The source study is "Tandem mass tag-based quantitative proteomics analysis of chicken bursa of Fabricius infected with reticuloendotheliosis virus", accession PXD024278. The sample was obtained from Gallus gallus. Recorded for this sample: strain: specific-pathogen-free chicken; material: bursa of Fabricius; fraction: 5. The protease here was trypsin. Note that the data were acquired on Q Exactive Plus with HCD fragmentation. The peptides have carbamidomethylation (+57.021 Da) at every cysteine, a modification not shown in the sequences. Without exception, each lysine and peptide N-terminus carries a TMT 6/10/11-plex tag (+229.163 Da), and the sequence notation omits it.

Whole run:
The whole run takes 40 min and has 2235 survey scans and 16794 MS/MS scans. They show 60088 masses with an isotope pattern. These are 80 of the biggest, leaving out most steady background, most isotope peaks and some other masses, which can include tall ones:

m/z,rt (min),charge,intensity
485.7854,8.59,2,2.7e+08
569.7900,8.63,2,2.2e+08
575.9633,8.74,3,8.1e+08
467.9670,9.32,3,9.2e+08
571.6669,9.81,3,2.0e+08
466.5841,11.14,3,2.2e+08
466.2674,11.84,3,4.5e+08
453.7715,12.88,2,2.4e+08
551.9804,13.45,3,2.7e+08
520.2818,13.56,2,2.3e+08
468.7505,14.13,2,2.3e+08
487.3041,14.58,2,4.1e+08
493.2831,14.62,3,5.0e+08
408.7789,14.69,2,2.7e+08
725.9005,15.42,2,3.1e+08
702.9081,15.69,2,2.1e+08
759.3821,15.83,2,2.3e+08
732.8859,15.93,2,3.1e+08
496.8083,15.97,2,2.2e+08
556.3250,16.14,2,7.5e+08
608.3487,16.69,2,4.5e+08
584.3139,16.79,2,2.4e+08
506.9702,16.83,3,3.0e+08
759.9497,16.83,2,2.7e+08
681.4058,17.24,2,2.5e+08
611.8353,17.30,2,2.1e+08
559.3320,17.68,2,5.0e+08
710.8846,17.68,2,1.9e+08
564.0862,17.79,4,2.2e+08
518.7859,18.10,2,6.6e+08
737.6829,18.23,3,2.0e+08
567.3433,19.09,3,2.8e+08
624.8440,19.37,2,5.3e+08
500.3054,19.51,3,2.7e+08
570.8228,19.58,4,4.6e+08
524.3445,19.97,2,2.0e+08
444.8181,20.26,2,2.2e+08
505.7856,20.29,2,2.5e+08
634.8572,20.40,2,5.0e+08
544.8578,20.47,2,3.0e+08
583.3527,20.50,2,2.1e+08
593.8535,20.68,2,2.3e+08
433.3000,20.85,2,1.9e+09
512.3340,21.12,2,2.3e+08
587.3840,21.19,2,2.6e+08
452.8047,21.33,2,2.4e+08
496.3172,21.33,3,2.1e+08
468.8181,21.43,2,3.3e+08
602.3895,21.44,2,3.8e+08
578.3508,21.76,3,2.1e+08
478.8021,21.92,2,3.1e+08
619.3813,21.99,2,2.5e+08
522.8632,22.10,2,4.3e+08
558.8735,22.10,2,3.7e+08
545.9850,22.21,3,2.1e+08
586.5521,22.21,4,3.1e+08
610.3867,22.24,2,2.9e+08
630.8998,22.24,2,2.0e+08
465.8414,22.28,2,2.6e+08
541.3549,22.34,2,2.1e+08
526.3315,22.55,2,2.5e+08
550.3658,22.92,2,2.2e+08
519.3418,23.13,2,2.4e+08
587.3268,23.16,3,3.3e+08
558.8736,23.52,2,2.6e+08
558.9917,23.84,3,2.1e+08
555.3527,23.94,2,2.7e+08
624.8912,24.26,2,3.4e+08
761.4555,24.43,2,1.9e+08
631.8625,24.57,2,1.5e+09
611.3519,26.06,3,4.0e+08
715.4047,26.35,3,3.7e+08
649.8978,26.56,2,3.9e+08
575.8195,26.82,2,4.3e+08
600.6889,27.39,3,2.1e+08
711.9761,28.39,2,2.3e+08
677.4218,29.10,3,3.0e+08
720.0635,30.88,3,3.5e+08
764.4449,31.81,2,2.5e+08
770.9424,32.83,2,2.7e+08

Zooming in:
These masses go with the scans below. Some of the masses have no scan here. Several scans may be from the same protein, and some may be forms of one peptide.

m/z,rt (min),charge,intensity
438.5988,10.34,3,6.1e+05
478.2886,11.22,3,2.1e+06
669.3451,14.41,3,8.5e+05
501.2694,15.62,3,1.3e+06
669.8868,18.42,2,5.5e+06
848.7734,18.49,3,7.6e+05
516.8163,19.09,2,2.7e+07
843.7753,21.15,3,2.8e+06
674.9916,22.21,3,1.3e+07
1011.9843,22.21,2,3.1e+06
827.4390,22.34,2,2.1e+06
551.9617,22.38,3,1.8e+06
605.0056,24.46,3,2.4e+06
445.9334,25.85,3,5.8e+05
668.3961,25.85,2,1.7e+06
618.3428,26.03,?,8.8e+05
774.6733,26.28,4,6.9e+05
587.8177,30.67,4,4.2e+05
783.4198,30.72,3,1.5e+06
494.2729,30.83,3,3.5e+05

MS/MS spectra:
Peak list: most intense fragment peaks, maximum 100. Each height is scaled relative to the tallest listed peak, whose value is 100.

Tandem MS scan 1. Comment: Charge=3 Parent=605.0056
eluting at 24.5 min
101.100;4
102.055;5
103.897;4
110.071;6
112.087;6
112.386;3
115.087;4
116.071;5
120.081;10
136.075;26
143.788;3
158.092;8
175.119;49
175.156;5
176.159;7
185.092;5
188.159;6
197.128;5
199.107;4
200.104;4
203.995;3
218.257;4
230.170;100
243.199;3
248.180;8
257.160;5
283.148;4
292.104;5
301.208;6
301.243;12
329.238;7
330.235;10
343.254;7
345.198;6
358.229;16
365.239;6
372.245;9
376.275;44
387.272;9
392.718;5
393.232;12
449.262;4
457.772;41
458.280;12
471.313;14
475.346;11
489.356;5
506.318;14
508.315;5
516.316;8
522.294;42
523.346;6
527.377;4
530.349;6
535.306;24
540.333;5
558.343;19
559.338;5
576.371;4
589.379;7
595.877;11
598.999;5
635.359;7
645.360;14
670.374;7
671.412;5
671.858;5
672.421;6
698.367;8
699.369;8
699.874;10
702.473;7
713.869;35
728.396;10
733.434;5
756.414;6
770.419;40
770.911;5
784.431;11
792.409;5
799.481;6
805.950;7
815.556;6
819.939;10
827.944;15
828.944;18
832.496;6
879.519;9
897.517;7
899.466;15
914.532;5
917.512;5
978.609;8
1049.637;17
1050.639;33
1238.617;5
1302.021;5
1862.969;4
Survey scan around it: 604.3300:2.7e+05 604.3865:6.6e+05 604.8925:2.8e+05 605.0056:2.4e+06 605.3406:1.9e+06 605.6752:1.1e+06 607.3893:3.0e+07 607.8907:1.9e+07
Peak assignments: 175.119 [y1] | 387.272 [y3] | 516.316 [y4] | 645.360 [y5] | 914.532 [y7] | 457.772 [y7 2+] | 522.294 [y8 2+] | 671.858 [y11 2+] | 728.396 [y12 2+] | 358.229 [b1] | 471.313 [b2] | 558.343 [b3] | 770.419 [b5] | 899.466 [b6] | 713.869 [b10 2+] | 819.939 [b12 2+] | 158.092 [y1-NH3] | 257.160 [y2-NH3] | 784.431 [y6-NH3] | 392.718 [y6-NH3 2+] | 897.517 [y7-NH3] | 449.262 [y7-NH3 2+] | 1238.617 [y10-NH3] | 540.333 [b3-H2O] | 330.235 [a1] | 530.349 [a3] | 598.999 [prec-H2O 3+] | 102.055 [imm(E)] | 112.087 [imm(R-NH3)] | 230.170 [tag ion]
Interpretation: QLSPDELREELVR (99%)
Source protein: Ankyrin repeat and LEM domain-containing protein 2 (ANKLE2, A0A8V0ZAD6)

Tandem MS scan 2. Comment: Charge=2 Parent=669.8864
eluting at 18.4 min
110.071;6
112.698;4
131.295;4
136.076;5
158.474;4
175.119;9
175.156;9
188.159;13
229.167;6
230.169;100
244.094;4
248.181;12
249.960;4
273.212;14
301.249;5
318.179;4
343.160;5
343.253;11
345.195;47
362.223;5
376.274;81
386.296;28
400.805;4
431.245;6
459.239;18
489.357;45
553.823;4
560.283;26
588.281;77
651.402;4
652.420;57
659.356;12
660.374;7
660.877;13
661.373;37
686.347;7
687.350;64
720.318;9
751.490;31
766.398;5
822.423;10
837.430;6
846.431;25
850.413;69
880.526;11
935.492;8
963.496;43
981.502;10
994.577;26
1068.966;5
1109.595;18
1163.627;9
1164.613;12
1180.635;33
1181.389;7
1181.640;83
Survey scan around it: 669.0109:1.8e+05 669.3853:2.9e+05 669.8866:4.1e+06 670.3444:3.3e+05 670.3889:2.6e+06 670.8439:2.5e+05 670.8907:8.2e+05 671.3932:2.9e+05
Peak assignments: 376.274 [y1] | 489.357 [y2] | 652.420 [y3] | 751.490 [y4] | 880.526 [y5] | 994.577 [y6] | 345.195 [b1] | 459.239 [b2] | 588.281 [b3] | 687.350 [b4] | 850.413 [b5] | 963.496 [b6] | 431.245 [a2] | 560.283 [a3] | 659.356 [a4] | 822.423 [a5] | 660.877 [prec-H2O 2+] | 661.373 [prec-NH3 2+] | 244.094 [NE internal] | 343.160 [NEV internal] | 136.076 [imm(Y)] | 230.169 [tag ion]
Interpretation: DNEVYIK (99%)
Source protein: Protein O-glucosyltransferase 2 (KDELC1, E1BSM9)

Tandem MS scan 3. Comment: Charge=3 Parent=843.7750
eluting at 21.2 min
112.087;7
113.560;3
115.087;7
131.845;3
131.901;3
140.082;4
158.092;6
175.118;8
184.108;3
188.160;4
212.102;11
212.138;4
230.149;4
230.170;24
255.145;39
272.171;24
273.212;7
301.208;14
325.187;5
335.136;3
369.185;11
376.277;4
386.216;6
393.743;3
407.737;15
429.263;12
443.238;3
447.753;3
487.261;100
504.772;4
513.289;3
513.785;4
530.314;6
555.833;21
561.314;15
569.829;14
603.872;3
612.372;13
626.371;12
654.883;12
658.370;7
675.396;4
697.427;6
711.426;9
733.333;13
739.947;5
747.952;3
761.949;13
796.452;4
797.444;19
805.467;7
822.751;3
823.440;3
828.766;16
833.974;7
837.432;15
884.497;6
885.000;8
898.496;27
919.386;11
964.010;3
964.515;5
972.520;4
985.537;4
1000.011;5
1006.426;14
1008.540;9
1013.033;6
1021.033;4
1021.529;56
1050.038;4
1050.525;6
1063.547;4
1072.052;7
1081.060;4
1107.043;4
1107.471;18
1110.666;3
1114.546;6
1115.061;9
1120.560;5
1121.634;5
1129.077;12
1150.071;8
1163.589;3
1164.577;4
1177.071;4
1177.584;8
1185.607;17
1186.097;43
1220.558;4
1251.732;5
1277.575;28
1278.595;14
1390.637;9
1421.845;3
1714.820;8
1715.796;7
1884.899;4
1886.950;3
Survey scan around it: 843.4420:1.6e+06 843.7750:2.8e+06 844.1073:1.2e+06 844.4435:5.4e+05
Peak assignments: 175.118 [y1] | 272.171 [y2] | 386.216 [y3] | 487.261 [y4] | 733.333 [y6] | 919.386 [y8] | 1006.426 [y9] | 1107.471 [y10] | 1220.558 [y11] | 1277.575 [y12] | 1714.820 [y16] | 1000.011 [y18 2+] | 1050.525 [y19 2+] | 1114.546 [y20 2+] | 301.208 [b1] | 429.263 [b2] | 530.314 [b3] | 658.370 [b4] | 407.737 [b5 2+] | 513.289 [b7 2+] | 569.829 [b8 2+] | 1251.732 [b9] | 626.371 [b9 2+] | 654.883 [b10 2+] | 1421.845 [b11] | 711.426 [b11 2+] | 761.949 [b12 2+] | 805.467 [b13 2+] | 833.974 [b14 2+] | 898.496 [b15 2+] | 964.010 [b16 2+] | 1021.529 [b17 2+] | 1072.052 [b18 2+] | 1129.077 [b19 2+] | 1177.584 [b20 2+] | 158.092 [y1-NH3] | 255.145 [y2-NH3] | 369.185 [y3-NH3] | 796.452 [b5-H2O] | 797.444 [b5-NH3] | 447.753 [b6-NH3 2+] | 1008.540 [b7-NH3] | 504.772 [b7-NH3 2+] | 1121.634 [b8-NH3] | 561.314 [b8-NH3 2+] | 1013.033 [b17-NH3 2+] | 1063.547 [b18-NH3 2+] | 1120.560 [b19-NH3 2+] | 273.212 [a1] | 837.432 [prec-H2O 3+] | 184.108 [PN-CO internal] | 212.102 [PN internal] | 325.187 [PNL internal] | 112.087 [imm(R-NH3)] | 230.170 [tag ion] | 964.515 [b16 2+ isotope]
Interpretation: AQTQRPNLIGLTSGEMDTNPR with an M+1 precursor (99%)
Source protein: RNA binding motif protein 27 (RBM27, F1NM59)

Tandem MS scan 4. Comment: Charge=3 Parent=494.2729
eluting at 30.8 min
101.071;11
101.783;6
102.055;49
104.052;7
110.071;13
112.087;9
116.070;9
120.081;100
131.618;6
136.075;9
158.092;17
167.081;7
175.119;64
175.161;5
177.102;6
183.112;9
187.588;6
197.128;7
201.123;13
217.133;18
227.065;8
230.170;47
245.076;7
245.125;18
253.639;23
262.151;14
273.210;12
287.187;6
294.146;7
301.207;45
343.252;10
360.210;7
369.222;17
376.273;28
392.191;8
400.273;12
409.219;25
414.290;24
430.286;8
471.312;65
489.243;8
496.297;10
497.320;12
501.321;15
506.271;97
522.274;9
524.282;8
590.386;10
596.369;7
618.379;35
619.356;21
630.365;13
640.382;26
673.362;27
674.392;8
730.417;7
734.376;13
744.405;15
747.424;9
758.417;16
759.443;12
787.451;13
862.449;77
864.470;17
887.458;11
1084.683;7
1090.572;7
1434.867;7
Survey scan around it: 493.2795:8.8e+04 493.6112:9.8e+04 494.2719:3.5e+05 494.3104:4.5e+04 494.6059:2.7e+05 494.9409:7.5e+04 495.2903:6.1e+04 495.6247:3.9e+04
Peak assignments: 175.119 [y1] | 262.151 [y2] | 409.219 [y3] | 506.271 [y4] | 253.639 [y4 2+] | 619.356 [y5] | 734.376 [y6] | 301.207 [b1] | 414.290 [b2] | 471.312 [b3] | 618.379 [b4] | 747.424 [b5] | 862.449 [b6] | 158.092 [y1-NH3] | 245.125 [y2-NH3] | 392.191 [y3-NH3] | 489.243 [y4-NH3] | 273.210 [a1] | 590.386 [a4] | 227.065 [ED-H2O internal] | 245.076 [ED internal] | 102.055 [imm(E)] | 112.087 [imm(R-NH3)] | 120.081 [imm(F)] | 230.170 [tag ion]
Interpretation: ALGFEDLPFSR (99%)
Source protein: ADP-ribosylhydrolase ARH3 (ADPRS, Q5ZI51)

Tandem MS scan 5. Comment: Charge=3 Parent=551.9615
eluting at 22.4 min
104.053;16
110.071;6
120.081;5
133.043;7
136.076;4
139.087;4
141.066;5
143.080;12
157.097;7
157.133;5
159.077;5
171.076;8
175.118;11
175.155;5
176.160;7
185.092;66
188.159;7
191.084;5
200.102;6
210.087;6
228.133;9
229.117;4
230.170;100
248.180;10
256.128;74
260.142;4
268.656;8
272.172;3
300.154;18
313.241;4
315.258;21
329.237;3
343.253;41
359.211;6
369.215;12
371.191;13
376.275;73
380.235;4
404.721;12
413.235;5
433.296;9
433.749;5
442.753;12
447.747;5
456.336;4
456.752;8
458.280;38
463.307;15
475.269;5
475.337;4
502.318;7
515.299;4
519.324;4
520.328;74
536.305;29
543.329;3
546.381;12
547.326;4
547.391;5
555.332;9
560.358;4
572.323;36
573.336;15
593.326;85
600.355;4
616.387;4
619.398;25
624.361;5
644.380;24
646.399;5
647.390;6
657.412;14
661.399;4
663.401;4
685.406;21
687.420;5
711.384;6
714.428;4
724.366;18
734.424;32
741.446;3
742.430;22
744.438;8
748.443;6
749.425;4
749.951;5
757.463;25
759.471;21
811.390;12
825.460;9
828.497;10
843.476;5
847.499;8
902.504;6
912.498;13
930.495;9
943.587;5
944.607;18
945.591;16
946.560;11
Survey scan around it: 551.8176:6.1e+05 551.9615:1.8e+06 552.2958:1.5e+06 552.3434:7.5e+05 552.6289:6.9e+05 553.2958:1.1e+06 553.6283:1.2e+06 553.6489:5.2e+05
Peak assignments: 376.275 [y1] | 536.305 [y2] | 268.656 [y2 2+] | 593.326 [y3] | 724.366 [y4] | 811.390 [y5] | 343.253 [b1] | 458.280 [b2] | 515.299 [b3] | 572.323 [b4] | 685.406 [b5] | 742.430 [b6] | 843.476 [b7] | 260.142 [y2-NH3 2+] | 825.460 [b7-H2O] | 912.498 [b8-H2O] | 315.258 [a1] | 657.412 [a5] | 714.428 [a6] | 228.133 [GGL internal] | 104.053 [imm(M)] | 133.043 [imm(C(cam))] | 230.170 [tag ion]
Interpretation: LN[Deamidated]GGLGTSMGCK (99%)
Source protein: UTP--glucose-1-phosphate uridylyltransferase (UGP2, A0A1D5P0A1)

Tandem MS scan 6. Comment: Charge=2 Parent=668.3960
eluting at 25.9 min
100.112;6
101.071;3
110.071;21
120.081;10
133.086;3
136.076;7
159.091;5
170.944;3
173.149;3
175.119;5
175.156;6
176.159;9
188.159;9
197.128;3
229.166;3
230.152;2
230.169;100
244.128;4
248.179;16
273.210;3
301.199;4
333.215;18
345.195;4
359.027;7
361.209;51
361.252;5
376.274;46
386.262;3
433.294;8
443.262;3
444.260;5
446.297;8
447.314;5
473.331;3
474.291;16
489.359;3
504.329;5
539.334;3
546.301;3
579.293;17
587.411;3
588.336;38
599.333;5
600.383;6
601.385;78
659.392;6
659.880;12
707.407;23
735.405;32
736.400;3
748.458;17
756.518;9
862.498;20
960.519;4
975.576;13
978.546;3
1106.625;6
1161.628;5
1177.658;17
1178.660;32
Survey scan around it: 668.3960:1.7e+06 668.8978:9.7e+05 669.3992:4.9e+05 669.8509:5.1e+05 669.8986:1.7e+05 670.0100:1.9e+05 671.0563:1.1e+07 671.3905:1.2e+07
Peak assignments: 376.274 [y1] | 504.329 [y2] | 601.385 [y3] | 748.458 [y4] | 862.498 [y5] | 975.576 [y6] | 361.209 [b1] | 474.291 [b2] | 588.336 [b3] | 735.405 [b4] | 960.519 [b6] | 333.215 [a1] | 446.297 [a2] | 707.407 [a4] | 659.392 [prec-H2O 2+] | 659.880 [prec-NH3 2+] | 101.071 [imm(Q)] | 120.081 [imm(F)] | 230.169 [tag ion]
Interpretation: MINFPQK (99%)
Source protein: Protein YIPF3 (YIPF3, Q5F384)

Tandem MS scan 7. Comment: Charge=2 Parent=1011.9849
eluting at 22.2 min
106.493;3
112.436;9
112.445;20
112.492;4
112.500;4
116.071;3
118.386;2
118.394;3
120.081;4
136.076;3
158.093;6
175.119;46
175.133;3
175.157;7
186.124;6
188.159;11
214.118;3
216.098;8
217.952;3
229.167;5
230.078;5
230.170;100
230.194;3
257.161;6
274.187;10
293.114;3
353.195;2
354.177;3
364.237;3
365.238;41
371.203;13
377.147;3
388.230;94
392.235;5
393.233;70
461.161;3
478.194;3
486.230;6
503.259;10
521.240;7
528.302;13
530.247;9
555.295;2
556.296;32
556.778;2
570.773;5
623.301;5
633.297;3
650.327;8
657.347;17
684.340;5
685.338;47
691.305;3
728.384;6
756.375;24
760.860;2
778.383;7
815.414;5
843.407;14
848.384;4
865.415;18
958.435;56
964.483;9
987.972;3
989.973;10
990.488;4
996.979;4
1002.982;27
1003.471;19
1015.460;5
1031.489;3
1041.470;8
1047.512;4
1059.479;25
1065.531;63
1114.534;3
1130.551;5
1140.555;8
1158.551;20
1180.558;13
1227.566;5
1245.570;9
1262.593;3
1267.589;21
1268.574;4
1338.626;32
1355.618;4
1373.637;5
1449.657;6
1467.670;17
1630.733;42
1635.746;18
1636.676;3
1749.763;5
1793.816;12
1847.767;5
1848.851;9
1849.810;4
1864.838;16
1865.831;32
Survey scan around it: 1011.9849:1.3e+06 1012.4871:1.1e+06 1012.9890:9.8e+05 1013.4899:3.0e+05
Peak assignments: 175.119 [y1] | 274.187 [y2] | 388.230 [y3] | 503.259 [y4] | 650.327 [y5] | 778.383 [y6] | 865.415 [y7] | 964.483 [y8] | 1065.531 [y9] | 1180.558 [y10] | 1267.589 [y11] | 1338.626 [y12] | 1467.670 [y13] | 1630.733 [y14] | 393.233 [b1] | 556.296 [b2] | 685.338 [b3] | 756.375 [b4] | 843.407 [b5] | 958.435 [b6] | 1059.479 [b7] | 1158.551 [b8] | 1245.570 [b9] | 1373.637 [b10] | 1635.746 [b12] | 1749.763 [b13] | 1848.851 [b14] | 158.093 [y1-NH3] | 257.161 [y2-NH3] | 371.203 [y3-NH3] | 486.230 [y4-NH3] | 633.297 [y5-NH3] | 848.384 [y7-NH3] | 1047.512 [y9-H2O] | 1449.657 [y13-H2O] | 1041.470 [b7-H2O] | 1227.566 [b9-H2O] | 1355.618 [b10-H2O] | 365.238 [a1] | 528.302 [a2] | 657.347 [a3] | 728.384 [a4] | 815.414 [a5] | 1031.489 [a7] | 1130.551 [a8] | 1002.982 [prec-H2O 2+] | 1003.471 [prec-NH3 2+] | 186.124 [NV-CO internal] | 214.118 [NV internal] | 216.098 [SQ internal] | 230.078 [DN internal] | 293.114 [YE internal] | 377.147 [FDN internal] | 478.194 [SQFD internal] | 120.081 [imm(F)] | 136.076 [imm(Y)] | 230.170 [tag ion]
Interpretation: YYEASDTVSQFDNVR (99%)
Source protein: SWI/SNF related BAF chromatin remodeling complex subunit C2 (SMARCC2, A0A8V1A2V3)

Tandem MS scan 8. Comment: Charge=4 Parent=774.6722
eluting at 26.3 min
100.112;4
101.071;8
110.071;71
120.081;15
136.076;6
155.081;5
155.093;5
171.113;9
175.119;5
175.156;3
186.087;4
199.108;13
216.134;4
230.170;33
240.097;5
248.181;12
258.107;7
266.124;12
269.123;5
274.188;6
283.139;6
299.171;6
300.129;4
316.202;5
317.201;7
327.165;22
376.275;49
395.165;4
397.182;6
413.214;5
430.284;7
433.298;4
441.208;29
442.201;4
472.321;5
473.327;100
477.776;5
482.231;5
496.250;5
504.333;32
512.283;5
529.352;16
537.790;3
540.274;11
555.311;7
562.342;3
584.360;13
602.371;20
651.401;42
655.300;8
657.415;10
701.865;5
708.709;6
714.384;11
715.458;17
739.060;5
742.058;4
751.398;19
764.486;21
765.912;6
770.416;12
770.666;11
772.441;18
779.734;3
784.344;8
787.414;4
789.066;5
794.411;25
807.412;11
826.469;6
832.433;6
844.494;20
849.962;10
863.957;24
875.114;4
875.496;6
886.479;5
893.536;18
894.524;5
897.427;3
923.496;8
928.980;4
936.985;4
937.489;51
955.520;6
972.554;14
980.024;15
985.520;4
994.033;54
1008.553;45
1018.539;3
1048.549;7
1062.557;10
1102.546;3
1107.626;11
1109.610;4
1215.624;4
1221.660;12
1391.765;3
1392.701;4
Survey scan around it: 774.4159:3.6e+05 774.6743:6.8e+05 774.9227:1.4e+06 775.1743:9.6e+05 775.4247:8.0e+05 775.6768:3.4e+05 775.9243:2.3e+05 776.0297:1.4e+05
Peak assignments: 376.275 [y1] | 473.327 [y2] | 602.371 [y3] | 715.458 [y4] | 844.494 [y5] | 972.554 [y6] | 1109.610 [y7] | 555.311 [y7 2+] | 317.201 [b1] | 430.284 [b2] | 529.352 [b3] | 657.415 [b4] | 772.441 [b5] | 886.479 [b6] | 701.865 [b10 2+] | 807.412 [b12 2+] | 863.957 [b13 2+] | 937.489 [b14 2+] | 994.033 [b15 2+] | 1062.557 [b16 2+] | 708.709 [b16 3+] | 751.398 [b17 3+] | 794.411 [b18 3+] | 875.114 [b20 3+] | 584.360 [y3-H2O] | 955.520 [y6-NH3] | 477.776 [y6-H2O 2+] | 928.980 [b14-NH3 2+] | 985.520 [b15-NH3 2+] | 770.416 [prec-NH3 4+] | 240.097 [QE-H2O internal] | 258.107 [QE internal] | 266.124 [HQ internal] | 395.165 [HQE internal] | 101.071 [imm(Q)] | 110.071 [imm(H)] | 120.081 [imm(F)] | 230.170 [tag ion] | 770.666 [prec-NH3 4+ isotope]
Interpretation: SLVQN[Deamidated]NCLSRPNIFLHQEIEPK (95%)
Source protein: SWI/SNF related BAF chromatin remodeling complex subunit C2 (SMARCC2, A0A8V1A2V3)

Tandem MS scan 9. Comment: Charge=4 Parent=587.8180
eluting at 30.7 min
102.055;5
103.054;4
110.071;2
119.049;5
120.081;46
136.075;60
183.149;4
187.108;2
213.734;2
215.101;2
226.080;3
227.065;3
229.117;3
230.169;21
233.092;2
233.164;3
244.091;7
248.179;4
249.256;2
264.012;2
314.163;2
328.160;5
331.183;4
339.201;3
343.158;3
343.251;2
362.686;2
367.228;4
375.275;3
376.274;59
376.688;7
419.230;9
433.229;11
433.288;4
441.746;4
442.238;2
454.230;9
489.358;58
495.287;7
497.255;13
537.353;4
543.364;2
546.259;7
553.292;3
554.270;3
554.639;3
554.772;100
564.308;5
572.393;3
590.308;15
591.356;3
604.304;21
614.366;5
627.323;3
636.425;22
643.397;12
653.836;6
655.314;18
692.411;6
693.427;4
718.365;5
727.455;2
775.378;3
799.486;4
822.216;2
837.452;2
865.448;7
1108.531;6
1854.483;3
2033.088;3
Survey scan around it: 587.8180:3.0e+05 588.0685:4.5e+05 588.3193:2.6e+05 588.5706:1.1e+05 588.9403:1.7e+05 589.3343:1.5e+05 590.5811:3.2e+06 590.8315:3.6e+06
Peak assignments: 376.274 [y1] | 489.358 [y2] | 636.425 [y3] | 799.486 [y4] | 367.228 [b1] | 495.287 [b2] | 655.314 [b3] | 328.160 [b3 2+] | 376.688 [b4 2+] | 865.448 [b5] | 433.229 [b5 2+] | 497.255 [b6 2+] | 1108.531 [b7] | 554.772 [b7 2+] | 604.304 [b8 2+] | 653.836 [b9 2+] | 718.365 [b10 2+] | 775.378 [b11 2+] | 546.259 [b7-NH3 2+] | 627.323 [a3] | 837.452 [a5] | 187.108 [DV-CO internal] | 215.101 [DV internal] | 229.117 [VE internal] | 244.091 [QD internal] | 339.201 [PLQ internal] | 343.158 [QDV internal] | 454.230 [PLQD internal] | 553.292 [PLQDV internal] | 102.055 [imm(E)] | 110.071 [imm(H)] | 120.081 [imm(F)] | 136.075 [imm(Y)] | 230.169 [tag ion]
Interpretation: HQCPLQDVVENYFLK (99%)
Source protein: Tripartite motif containing 28 (TRIM28, A0A8V0XCY7)

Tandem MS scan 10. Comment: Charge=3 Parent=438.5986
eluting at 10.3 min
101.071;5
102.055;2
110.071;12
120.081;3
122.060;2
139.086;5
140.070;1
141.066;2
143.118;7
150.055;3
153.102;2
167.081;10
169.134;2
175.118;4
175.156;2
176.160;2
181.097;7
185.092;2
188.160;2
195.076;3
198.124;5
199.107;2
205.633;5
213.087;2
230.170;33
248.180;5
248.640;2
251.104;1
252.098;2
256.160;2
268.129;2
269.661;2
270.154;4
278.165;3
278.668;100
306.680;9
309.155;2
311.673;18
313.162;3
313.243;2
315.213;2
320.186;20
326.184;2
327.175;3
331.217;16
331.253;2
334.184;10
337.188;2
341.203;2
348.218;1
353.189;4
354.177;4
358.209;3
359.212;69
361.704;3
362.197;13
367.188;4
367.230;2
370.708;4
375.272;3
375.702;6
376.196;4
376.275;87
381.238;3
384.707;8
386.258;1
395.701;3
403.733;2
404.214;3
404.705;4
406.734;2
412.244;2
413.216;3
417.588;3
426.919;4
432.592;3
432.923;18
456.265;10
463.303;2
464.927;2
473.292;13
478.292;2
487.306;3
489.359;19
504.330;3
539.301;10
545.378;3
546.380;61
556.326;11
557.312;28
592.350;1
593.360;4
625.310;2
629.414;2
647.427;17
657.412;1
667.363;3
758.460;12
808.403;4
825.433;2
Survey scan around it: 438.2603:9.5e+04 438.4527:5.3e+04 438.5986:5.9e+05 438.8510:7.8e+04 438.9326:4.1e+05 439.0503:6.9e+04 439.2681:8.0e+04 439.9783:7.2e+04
Peak assignments: 376.275 [y1] | 489.359 [y2] | 478.292 [y6 2+] | 359.212 [b1] | 248.640 [b2 2+] | 625.310 [b3] | 313.162 [b3 2+] | 825.433 [b5] | 413.216 [b5 2+] | 404.214 [b5-H2O 2+] | 331.217 [a1] | 432.592 [prec-H2O 3+] | 432.923 [prec-NH3 3+] | 102.055 [imm(E)] | 110.071 [imm(H)] | 230.170 [tag ion]
Interpretation: EHETVLK (30%)
Source protein: HEAT repeat-containing protein 1 (HEATR1, A0A8V0Y8Z0), if the peptide is right

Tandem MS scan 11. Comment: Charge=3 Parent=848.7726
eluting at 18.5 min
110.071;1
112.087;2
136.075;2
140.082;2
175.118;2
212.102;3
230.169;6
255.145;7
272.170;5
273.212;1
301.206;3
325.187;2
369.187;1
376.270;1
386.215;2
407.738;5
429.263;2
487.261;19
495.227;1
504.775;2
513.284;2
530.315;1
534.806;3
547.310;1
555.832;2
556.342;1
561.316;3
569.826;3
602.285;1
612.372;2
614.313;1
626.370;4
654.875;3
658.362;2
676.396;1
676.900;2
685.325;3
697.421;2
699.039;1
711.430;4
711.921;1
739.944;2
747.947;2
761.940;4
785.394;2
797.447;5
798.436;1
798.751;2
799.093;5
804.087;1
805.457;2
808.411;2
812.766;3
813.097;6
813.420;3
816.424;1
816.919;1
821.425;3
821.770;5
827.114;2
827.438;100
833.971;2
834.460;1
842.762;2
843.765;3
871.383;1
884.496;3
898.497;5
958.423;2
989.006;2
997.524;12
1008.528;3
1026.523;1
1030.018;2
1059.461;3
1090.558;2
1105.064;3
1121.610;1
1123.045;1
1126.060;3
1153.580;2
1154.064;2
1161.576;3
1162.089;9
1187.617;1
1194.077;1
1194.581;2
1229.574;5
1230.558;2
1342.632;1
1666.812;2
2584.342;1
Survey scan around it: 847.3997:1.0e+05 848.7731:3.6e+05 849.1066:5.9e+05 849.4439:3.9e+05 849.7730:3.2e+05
Peak assignments: 175.118 [y1] | 272.170 [y2] | 386.215 [y3] | 487.261 [y4] | 602.285 [y5] | 301.206 [b1] | 429.263 [b2] | 530.315 [b3] | 658.362 [b4] | 407.738 [b5 2+] | 513.284 [b7 2+] | 569.826 [b8 2+] | 626.370 [b9 2+] | 654.875 [b10 2+] | 711.430 [b11 2+] | 761.940 [b12 2+] | 805.457 [b13 2+] | 833.971 [b14 2+] | 898.497 [b15 2+] | 255.145 [y2-NH3] | 369.187 [y3-NH3] | 685.325 [y6-CH4SO] | 871.383 [y8-CH4SO] | 958.423 [y9-CH4SO] | 1059.461 [y10-CH4SO] | 1229.574 [y12-CH4SO] | 797.447 [b5-NH3] | 1008.528 [b7-NH3] | 504.775 [b7-NH3 2+] | 1121.610 [b8-NH3] | 561.316 [b8-NH3 2+] | 273.212 [a1] | 827.438 [prec-CH4SO 3+] | 842.762 [prec-H2O 3+] | 325.187 [PNL internal] | 112.087 [imm(R-NH3)] | 230.169 [tag ion]
Interpretation: AQTQRPNLIGLTSGEM[Oxidation]DTNPR (99%)
Source protein: RNA binding motif protein 27 (RBM27, F1NM59)

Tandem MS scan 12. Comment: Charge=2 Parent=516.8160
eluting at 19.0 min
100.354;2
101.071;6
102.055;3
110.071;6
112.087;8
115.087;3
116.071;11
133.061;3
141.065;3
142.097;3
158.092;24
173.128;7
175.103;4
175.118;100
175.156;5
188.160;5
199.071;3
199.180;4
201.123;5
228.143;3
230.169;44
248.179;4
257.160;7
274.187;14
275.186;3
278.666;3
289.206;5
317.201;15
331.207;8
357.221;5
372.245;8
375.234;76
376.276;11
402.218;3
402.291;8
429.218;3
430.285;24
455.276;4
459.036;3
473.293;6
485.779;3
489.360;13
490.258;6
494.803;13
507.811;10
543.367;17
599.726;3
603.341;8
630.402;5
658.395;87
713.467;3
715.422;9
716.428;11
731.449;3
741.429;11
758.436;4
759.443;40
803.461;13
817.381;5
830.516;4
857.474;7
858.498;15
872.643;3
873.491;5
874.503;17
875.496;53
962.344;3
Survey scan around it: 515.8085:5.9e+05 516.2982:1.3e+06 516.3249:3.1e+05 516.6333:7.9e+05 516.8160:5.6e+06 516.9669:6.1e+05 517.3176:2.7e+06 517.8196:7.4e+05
Peak assignments: 175.118 [y1] | 274.187 [y2] | 375.234 [y3] | 490.258 [y4] | 603.341 [y5] | 716.428 [y6] | 317.201 [b1] | 430.285 [b2] | 543.367 [b3] | 658.395 [b4] | 759.443 [b5] | 158.092 [y1-NH3] | 257.160 [y2-NH3] | 357.221 [y3-H2O] | 741.429 [b5-H2O] | 289.206 [a1] | 402.291 [a2] | 630.402 [a4] | 731.449 [a5] | 507.811 [prec-H2O 2+] | 173.128 [TV-CO internal] | 201.123 [TV internal] | 112.087 [imm(R-NH3)] | 230.169 [tag ion]
Interpretation: SLIDTVR (99%)
Source protein: Caspase 1 (CASP1, A0A8V1AL60)

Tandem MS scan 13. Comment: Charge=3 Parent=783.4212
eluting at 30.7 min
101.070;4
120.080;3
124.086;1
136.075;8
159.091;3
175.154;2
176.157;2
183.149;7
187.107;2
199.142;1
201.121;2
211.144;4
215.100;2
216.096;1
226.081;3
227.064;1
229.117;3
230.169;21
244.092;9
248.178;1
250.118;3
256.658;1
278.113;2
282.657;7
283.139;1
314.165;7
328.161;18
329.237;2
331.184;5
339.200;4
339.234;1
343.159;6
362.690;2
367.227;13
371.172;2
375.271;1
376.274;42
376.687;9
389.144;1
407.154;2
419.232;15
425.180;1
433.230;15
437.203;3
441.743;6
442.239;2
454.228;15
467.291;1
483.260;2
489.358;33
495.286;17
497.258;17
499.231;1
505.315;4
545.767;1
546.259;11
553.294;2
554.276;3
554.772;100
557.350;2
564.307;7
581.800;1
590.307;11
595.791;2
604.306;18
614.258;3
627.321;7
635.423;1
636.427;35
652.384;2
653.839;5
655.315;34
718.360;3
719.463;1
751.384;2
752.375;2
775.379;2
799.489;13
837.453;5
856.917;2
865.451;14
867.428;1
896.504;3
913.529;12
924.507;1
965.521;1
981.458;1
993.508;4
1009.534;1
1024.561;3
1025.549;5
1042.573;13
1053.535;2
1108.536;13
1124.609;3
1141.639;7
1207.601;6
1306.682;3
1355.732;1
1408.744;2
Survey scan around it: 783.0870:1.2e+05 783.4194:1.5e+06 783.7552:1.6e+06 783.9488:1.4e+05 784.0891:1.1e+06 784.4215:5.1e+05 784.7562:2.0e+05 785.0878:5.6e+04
The same neutral mass as scan 9, at another charge and at about the same time. Recurring here: scan 9's b8 2+, b9 2+, b10 2+, b11 2+, y1, y2, y3 and y4.
Peak assignments: 376.274 [y1] | 489.358 [y2] | 636.427 [y3] | 799.489 [y4] | 913.529 [y5] | 1042.573 [y6] | 1141.639 [y7] | 1355.732 [y9] | 367.227 [b1] | 495.286 [b2] | 655.315 [b3] | 328.161 [b3 2+] | 752.375 [b4] | 376.687 [b4 2+] | 865.451 [b5] | 433.230 [b5 2+] | 993.508 [b6] | 497.258 [b6 2+] | 1108.536 [b7] | 554.772 [b7 2+] | 1207.601 [b8] | 604.306 [b8 2+] | 1306.682 [b9] | 653.839 [b9 2+] | 718.360 [b10 2+] | 775.379 [b11 2+] | 856.917 [b12 2+] | 896.504 [y5-NH3] | 1024.561 [y6-H2O] | 1025.549 [y6-NH3] | 1124.609 [y7-NH3] | 545.767 [b7-H2O 2+] | 546.259 [b7-NH3 2+] | 595.791 [b8-NH3 2+] | 339.234 [a1] | 467.291 [a2] | 627.321 [a3] | 837.453 [a5] | 965.521 [a6] | 183.149 [PL-CO internal] | 187.107 [DV-CO internal] | 199.142 [VV internal] | 201.121 [VE-CO internal] | 211.144 [PL internal] | 215.100 [DV internal] | 216.096 [QD-CO internal] | 229.117 [VE internal] | 244.092 [QD internal] | 250.118 [NY-CO internal] | 278.113 [NY internal] | 339.200 [PLQ internal] | 343.159 [QDV internal] | 371.172 [CPL internal] | 389.144 [ENY-H2O internal] | 407.154 [ENY internal] | 425.180 [NYF internal] | 454.228 [PLQD internal] | 499.231 [QCPL internal] | 553.294 [PLQDV internal] | 101.070 [imm(Q)] | 120.080 [imm(F)] | 136.075 [imm(Y)] | 230.169 [tag ion]
Interpretation: HQCPLQDVVENYFLK (99%)
Source protein: Tripartite motif containing 28 (TRIM28, A0A8V0XCY7)

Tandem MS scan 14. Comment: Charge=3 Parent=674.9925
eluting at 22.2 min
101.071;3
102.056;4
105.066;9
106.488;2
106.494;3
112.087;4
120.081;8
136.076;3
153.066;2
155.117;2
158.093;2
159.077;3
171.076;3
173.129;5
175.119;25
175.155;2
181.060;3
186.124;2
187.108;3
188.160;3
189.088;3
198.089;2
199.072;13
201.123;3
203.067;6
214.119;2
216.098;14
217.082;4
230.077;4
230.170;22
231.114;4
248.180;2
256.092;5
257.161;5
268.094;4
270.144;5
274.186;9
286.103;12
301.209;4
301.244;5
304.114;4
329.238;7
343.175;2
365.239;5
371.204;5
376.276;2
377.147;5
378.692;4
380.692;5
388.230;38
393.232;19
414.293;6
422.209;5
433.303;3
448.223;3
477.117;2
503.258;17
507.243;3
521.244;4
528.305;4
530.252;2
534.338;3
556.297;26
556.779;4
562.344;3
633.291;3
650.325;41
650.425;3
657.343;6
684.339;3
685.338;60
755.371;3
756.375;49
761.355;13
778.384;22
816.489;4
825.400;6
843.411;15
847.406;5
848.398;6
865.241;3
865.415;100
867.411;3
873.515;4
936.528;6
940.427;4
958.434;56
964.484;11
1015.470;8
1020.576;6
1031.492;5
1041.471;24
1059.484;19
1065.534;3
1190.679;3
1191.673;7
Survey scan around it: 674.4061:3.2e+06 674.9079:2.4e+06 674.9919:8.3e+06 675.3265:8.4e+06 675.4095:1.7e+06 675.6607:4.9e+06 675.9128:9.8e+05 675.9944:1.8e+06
The same neutral mass as scan 7, in a different charge state and at about the same time. Shared peaks include scan 7's y2, y3, y4, y5, y6, y7, y8 and y9.
Peak assignments: 175.119 [y1] | 274.186 [y2] | 388.230 [y3] | 503.258 [y4] | 650.325 [y5] | 778.384 [y6] | 865.415 [y7] | 964.484 [y8] | 1065.534 [y9] | 393.232 [b1] | 556.297 [b2] | 685.338 [b3] | 756.375 [b4] | 843.411 [b5] | 958.434 [b6] | 1059.484 [b7] | 158.093 [y1-NH3] | 257.161 [y2-NH3] | 371.204 [y3-NH3] | 761.355 [y6-NH3] | 380.692 [y6-H2O 2+] | 847.406 [y7-H2O] | 825.400 [b5-H2O] | 940.427 [b6-H2O] | 1041.471 [b7-H2O] | 365.239 [a1] | 528.305 [a2] | 657.343 [a3] | 1031.492 [a7] | 159.077 [AS internal] | 173.129 [TV-CO internal] | 186.124 [NV-CO internal] | 187.108 [VS internal] | 189.088 [DT-CO internal] | 198.089 [SQ-H2O internal] | 199.072 [DT-H2O internal] | 201.123 [TV internal] | 203.067 [SD internal] | 214.119 [NV internal] | 216.098 [SQ internal] | 217.082 [DT internal] | 230.077 [DN internal] | 286.103 [SDT-H2O internal] | 304.114 [SDT internal] | 377.147 [FDN internal] | 101.071 [imm(Q)] | 102.056 [imm(E)] | 112.087 [imm(R-NH3)] | 120.081 [imm(F)] | 136.076 [imm(Y)] | 230.170 [tag ion]
Interpretation: YYEASDTVSQFDNVR (99%)
Source protein: SWI/SNF related BAF chromatin remodeling complex subunit C2 (SMARCC2, A0A8V1A2V3)

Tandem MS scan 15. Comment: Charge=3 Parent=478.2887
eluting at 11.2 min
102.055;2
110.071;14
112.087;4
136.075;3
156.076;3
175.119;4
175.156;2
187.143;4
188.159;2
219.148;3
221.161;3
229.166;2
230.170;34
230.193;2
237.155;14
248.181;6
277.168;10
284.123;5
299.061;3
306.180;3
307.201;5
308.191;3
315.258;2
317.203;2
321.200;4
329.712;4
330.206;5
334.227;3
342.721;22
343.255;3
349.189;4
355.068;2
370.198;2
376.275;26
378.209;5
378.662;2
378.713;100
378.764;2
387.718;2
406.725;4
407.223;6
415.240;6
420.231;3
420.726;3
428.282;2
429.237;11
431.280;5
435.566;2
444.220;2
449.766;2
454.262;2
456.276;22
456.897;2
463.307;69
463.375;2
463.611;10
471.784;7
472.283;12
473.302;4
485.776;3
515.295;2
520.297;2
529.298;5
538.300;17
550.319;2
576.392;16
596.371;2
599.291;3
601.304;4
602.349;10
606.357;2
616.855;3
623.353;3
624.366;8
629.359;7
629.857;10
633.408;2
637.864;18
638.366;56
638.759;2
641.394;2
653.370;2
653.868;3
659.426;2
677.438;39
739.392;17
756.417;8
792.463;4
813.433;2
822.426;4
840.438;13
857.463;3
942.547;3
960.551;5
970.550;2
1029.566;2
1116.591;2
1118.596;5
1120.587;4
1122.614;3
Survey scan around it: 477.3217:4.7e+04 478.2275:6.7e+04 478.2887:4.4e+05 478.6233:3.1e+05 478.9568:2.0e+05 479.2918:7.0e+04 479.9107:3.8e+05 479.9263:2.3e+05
Peak assignments: 376.275 [y1] | 463.307 [y2] | 576.392 [y3] | 677.438 [y4] | 792.463 [y5] | 960.551 [y7] | 317.203 [b1] | 473.302 [b2] | 237.155 [b2 2+] | 641.394 [b4] | 321.200 [b4 2+] | 756.417 [b5] | 378.713 [b5 2+] | 857.463 [b6] | 429.237 [b6 2+] | 970.550 [b7] | 485.776 [b7 2+] | 529.298 [b8 2+] | 659.426 [y4-H2O] | 942.547 [y7-H2O] | 550.319 [y8-NH3 2+] | 456.276 [b2-NH3] | 277.168 [b3-NH3 2+] | 624.366 [b4-NH3] | 739.392 [b5-NH3] | 370.198 [b5-NH3 2+] | 840.438 [b6-NH3] | 420.231 [b6-H2O 2+] | 420.726 [b6-NH3 2+] | 472.283 [prec-H2O 3+] | 284.123 [PAD internal] | 112.087 [imm(R-NH3)] | 230.170 [tag ion]
Interpretation: SRPADTISK (99%)
Source protein: Endothelial cell adhesion molecule (ESAM, A0A8V0ZTK3)

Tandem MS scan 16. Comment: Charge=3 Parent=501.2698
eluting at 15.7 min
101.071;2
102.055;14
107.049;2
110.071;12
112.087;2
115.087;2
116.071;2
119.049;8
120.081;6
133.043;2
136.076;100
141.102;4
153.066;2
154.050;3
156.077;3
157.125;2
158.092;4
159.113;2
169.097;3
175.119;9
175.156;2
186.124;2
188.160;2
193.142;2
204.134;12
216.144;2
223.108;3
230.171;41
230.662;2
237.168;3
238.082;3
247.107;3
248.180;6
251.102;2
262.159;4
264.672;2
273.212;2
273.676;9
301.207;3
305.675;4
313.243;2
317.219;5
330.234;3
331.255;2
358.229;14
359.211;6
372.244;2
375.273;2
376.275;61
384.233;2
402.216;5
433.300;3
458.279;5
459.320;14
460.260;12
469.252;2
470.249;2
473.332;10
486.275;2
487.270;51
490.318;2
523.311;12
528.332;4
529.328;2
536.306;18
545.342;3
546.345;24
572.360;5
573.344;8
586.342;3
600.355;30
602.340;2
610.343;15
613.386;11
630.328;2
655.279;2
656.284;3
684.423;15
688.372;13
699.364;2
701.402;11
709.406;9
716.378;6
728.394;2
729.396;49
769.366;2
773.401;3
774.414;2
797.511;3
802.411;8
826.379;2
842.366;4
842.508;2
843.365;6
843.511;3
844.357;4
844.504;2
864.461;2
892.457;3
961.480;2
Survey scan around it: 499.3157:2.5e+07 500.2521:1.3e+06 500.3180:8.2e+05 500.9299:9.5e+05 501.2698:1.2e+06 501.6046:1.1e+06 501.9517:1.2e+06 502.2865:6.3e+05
Peak assignments: 376.275 [y1] | 523.311 [y2] | 262.159 [y2 2+] | 610.343 [y3] | 305.675 [y3 2+] | 773.401 [y4] | 358.229 [b1] | 487.270 [b2] | 600.355 [b3] | 729.396 [b4] | 892.457 [b5] | 546.345 [y3-CH4SO] | 273.676 [y3-CH4SO 2+] | 709.406 [y4-CH4SO] | 470.249 [b2-NH3] | 961.480 [b6-H2O] | 330.234 [a1] | 572.360 [a3] | 701.402 [a4] | 864.461 [a5] | 223.108 [YS-CO internal] | 251.102 [YS internal] | 101.071 [imm(Q)] | 102.055 [imm(E)] | 136.076 [imm(Y)] | 230.171 [tag ion]
Interpretation: QELEYSM[Oxidation]K (99%)
Source protein: UTP--glucose-1-phosphate uridylyltransferase (UGP2, A0A1D5P0A1)

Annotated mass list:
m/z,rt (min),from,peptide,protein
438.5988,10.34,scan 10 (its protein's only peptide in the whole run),EHETVLK (only a guess),"HEATR1, if the peptide is right (rests on one peptide)"
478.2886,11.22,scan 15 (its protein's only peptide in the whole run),SRPADTISK,ESAM (rests on one peptide)
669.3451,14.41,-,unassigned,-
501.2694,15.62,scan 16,QELEYSM[Oxidation]K,UGP2
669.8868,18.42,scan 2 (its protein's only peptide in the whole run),DNEVYIK,KDELC1 (rests on one peptide)
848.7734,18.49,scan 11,AQTQRPNLIGLTSGEM[Oxidation]DTNPR,RBM27
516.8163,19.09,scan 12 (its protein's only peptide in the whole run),SLIDTVR,CASP1 (rests on one peptide)
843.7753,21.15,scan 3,AQTQRPNLIGLTSGEMDTNPR with an M+1 precursor,RBM27
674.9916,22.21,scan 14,YYEASDTVSQFDNVR,SMARCC2
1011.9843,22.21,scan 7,YYEASDTVSQFDNVR,SMARCC2
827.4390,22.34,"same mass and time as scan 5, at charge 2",LN[Deamidated]GGLGTSMGCK,UGP2
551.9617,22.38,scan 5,LN[Deamidated]GGLGTSMGCK,UGP2
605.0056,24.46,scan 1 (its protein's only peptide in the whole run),QLSPDELREELVR,ANKLE2 (rests on one peptide)
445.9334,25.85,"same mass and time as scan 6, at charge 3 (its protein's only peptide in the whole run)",MINFPQK,YIPF3 (rests on one peptide)
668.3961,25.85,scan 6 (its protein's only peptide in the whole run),MINFPQK,YIPF3 (rests on one peptide)
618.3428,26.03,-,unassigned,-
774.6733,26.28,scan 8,SLVQN[Deamidated]NCLSRPNIFLHQEIEPK,SMARCC2
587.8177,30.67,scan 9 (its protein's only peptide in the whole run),HQCPLQDVVENYFLK,TRIM28 (rests on one peptide)
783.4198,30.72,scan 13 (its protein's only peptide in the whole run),HQCPLQDVVENYFLK,TRIM28 (rests on one peptide)
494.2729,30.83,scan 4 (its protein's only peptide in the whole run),ALGFEDLPFSR,ADPRS (rests on one peptide)

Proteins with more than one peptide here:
- Scans 5 and 16: 2 peptides of UTP--glucose-1-phosphate uridylyltransferase (UGP2, A0A1D5P0A1). These scans cover residues 26-33 and 113-124 of its 508 residues.
- Scans 7, 8 and 14: 2 peptides of SWI/SNF related BAF chromatin remodeling complex subunit C2 (SMARCC2, A0A8V1A2V3). These scans cover residues 14-28 and 130-151 of its 1220 residues.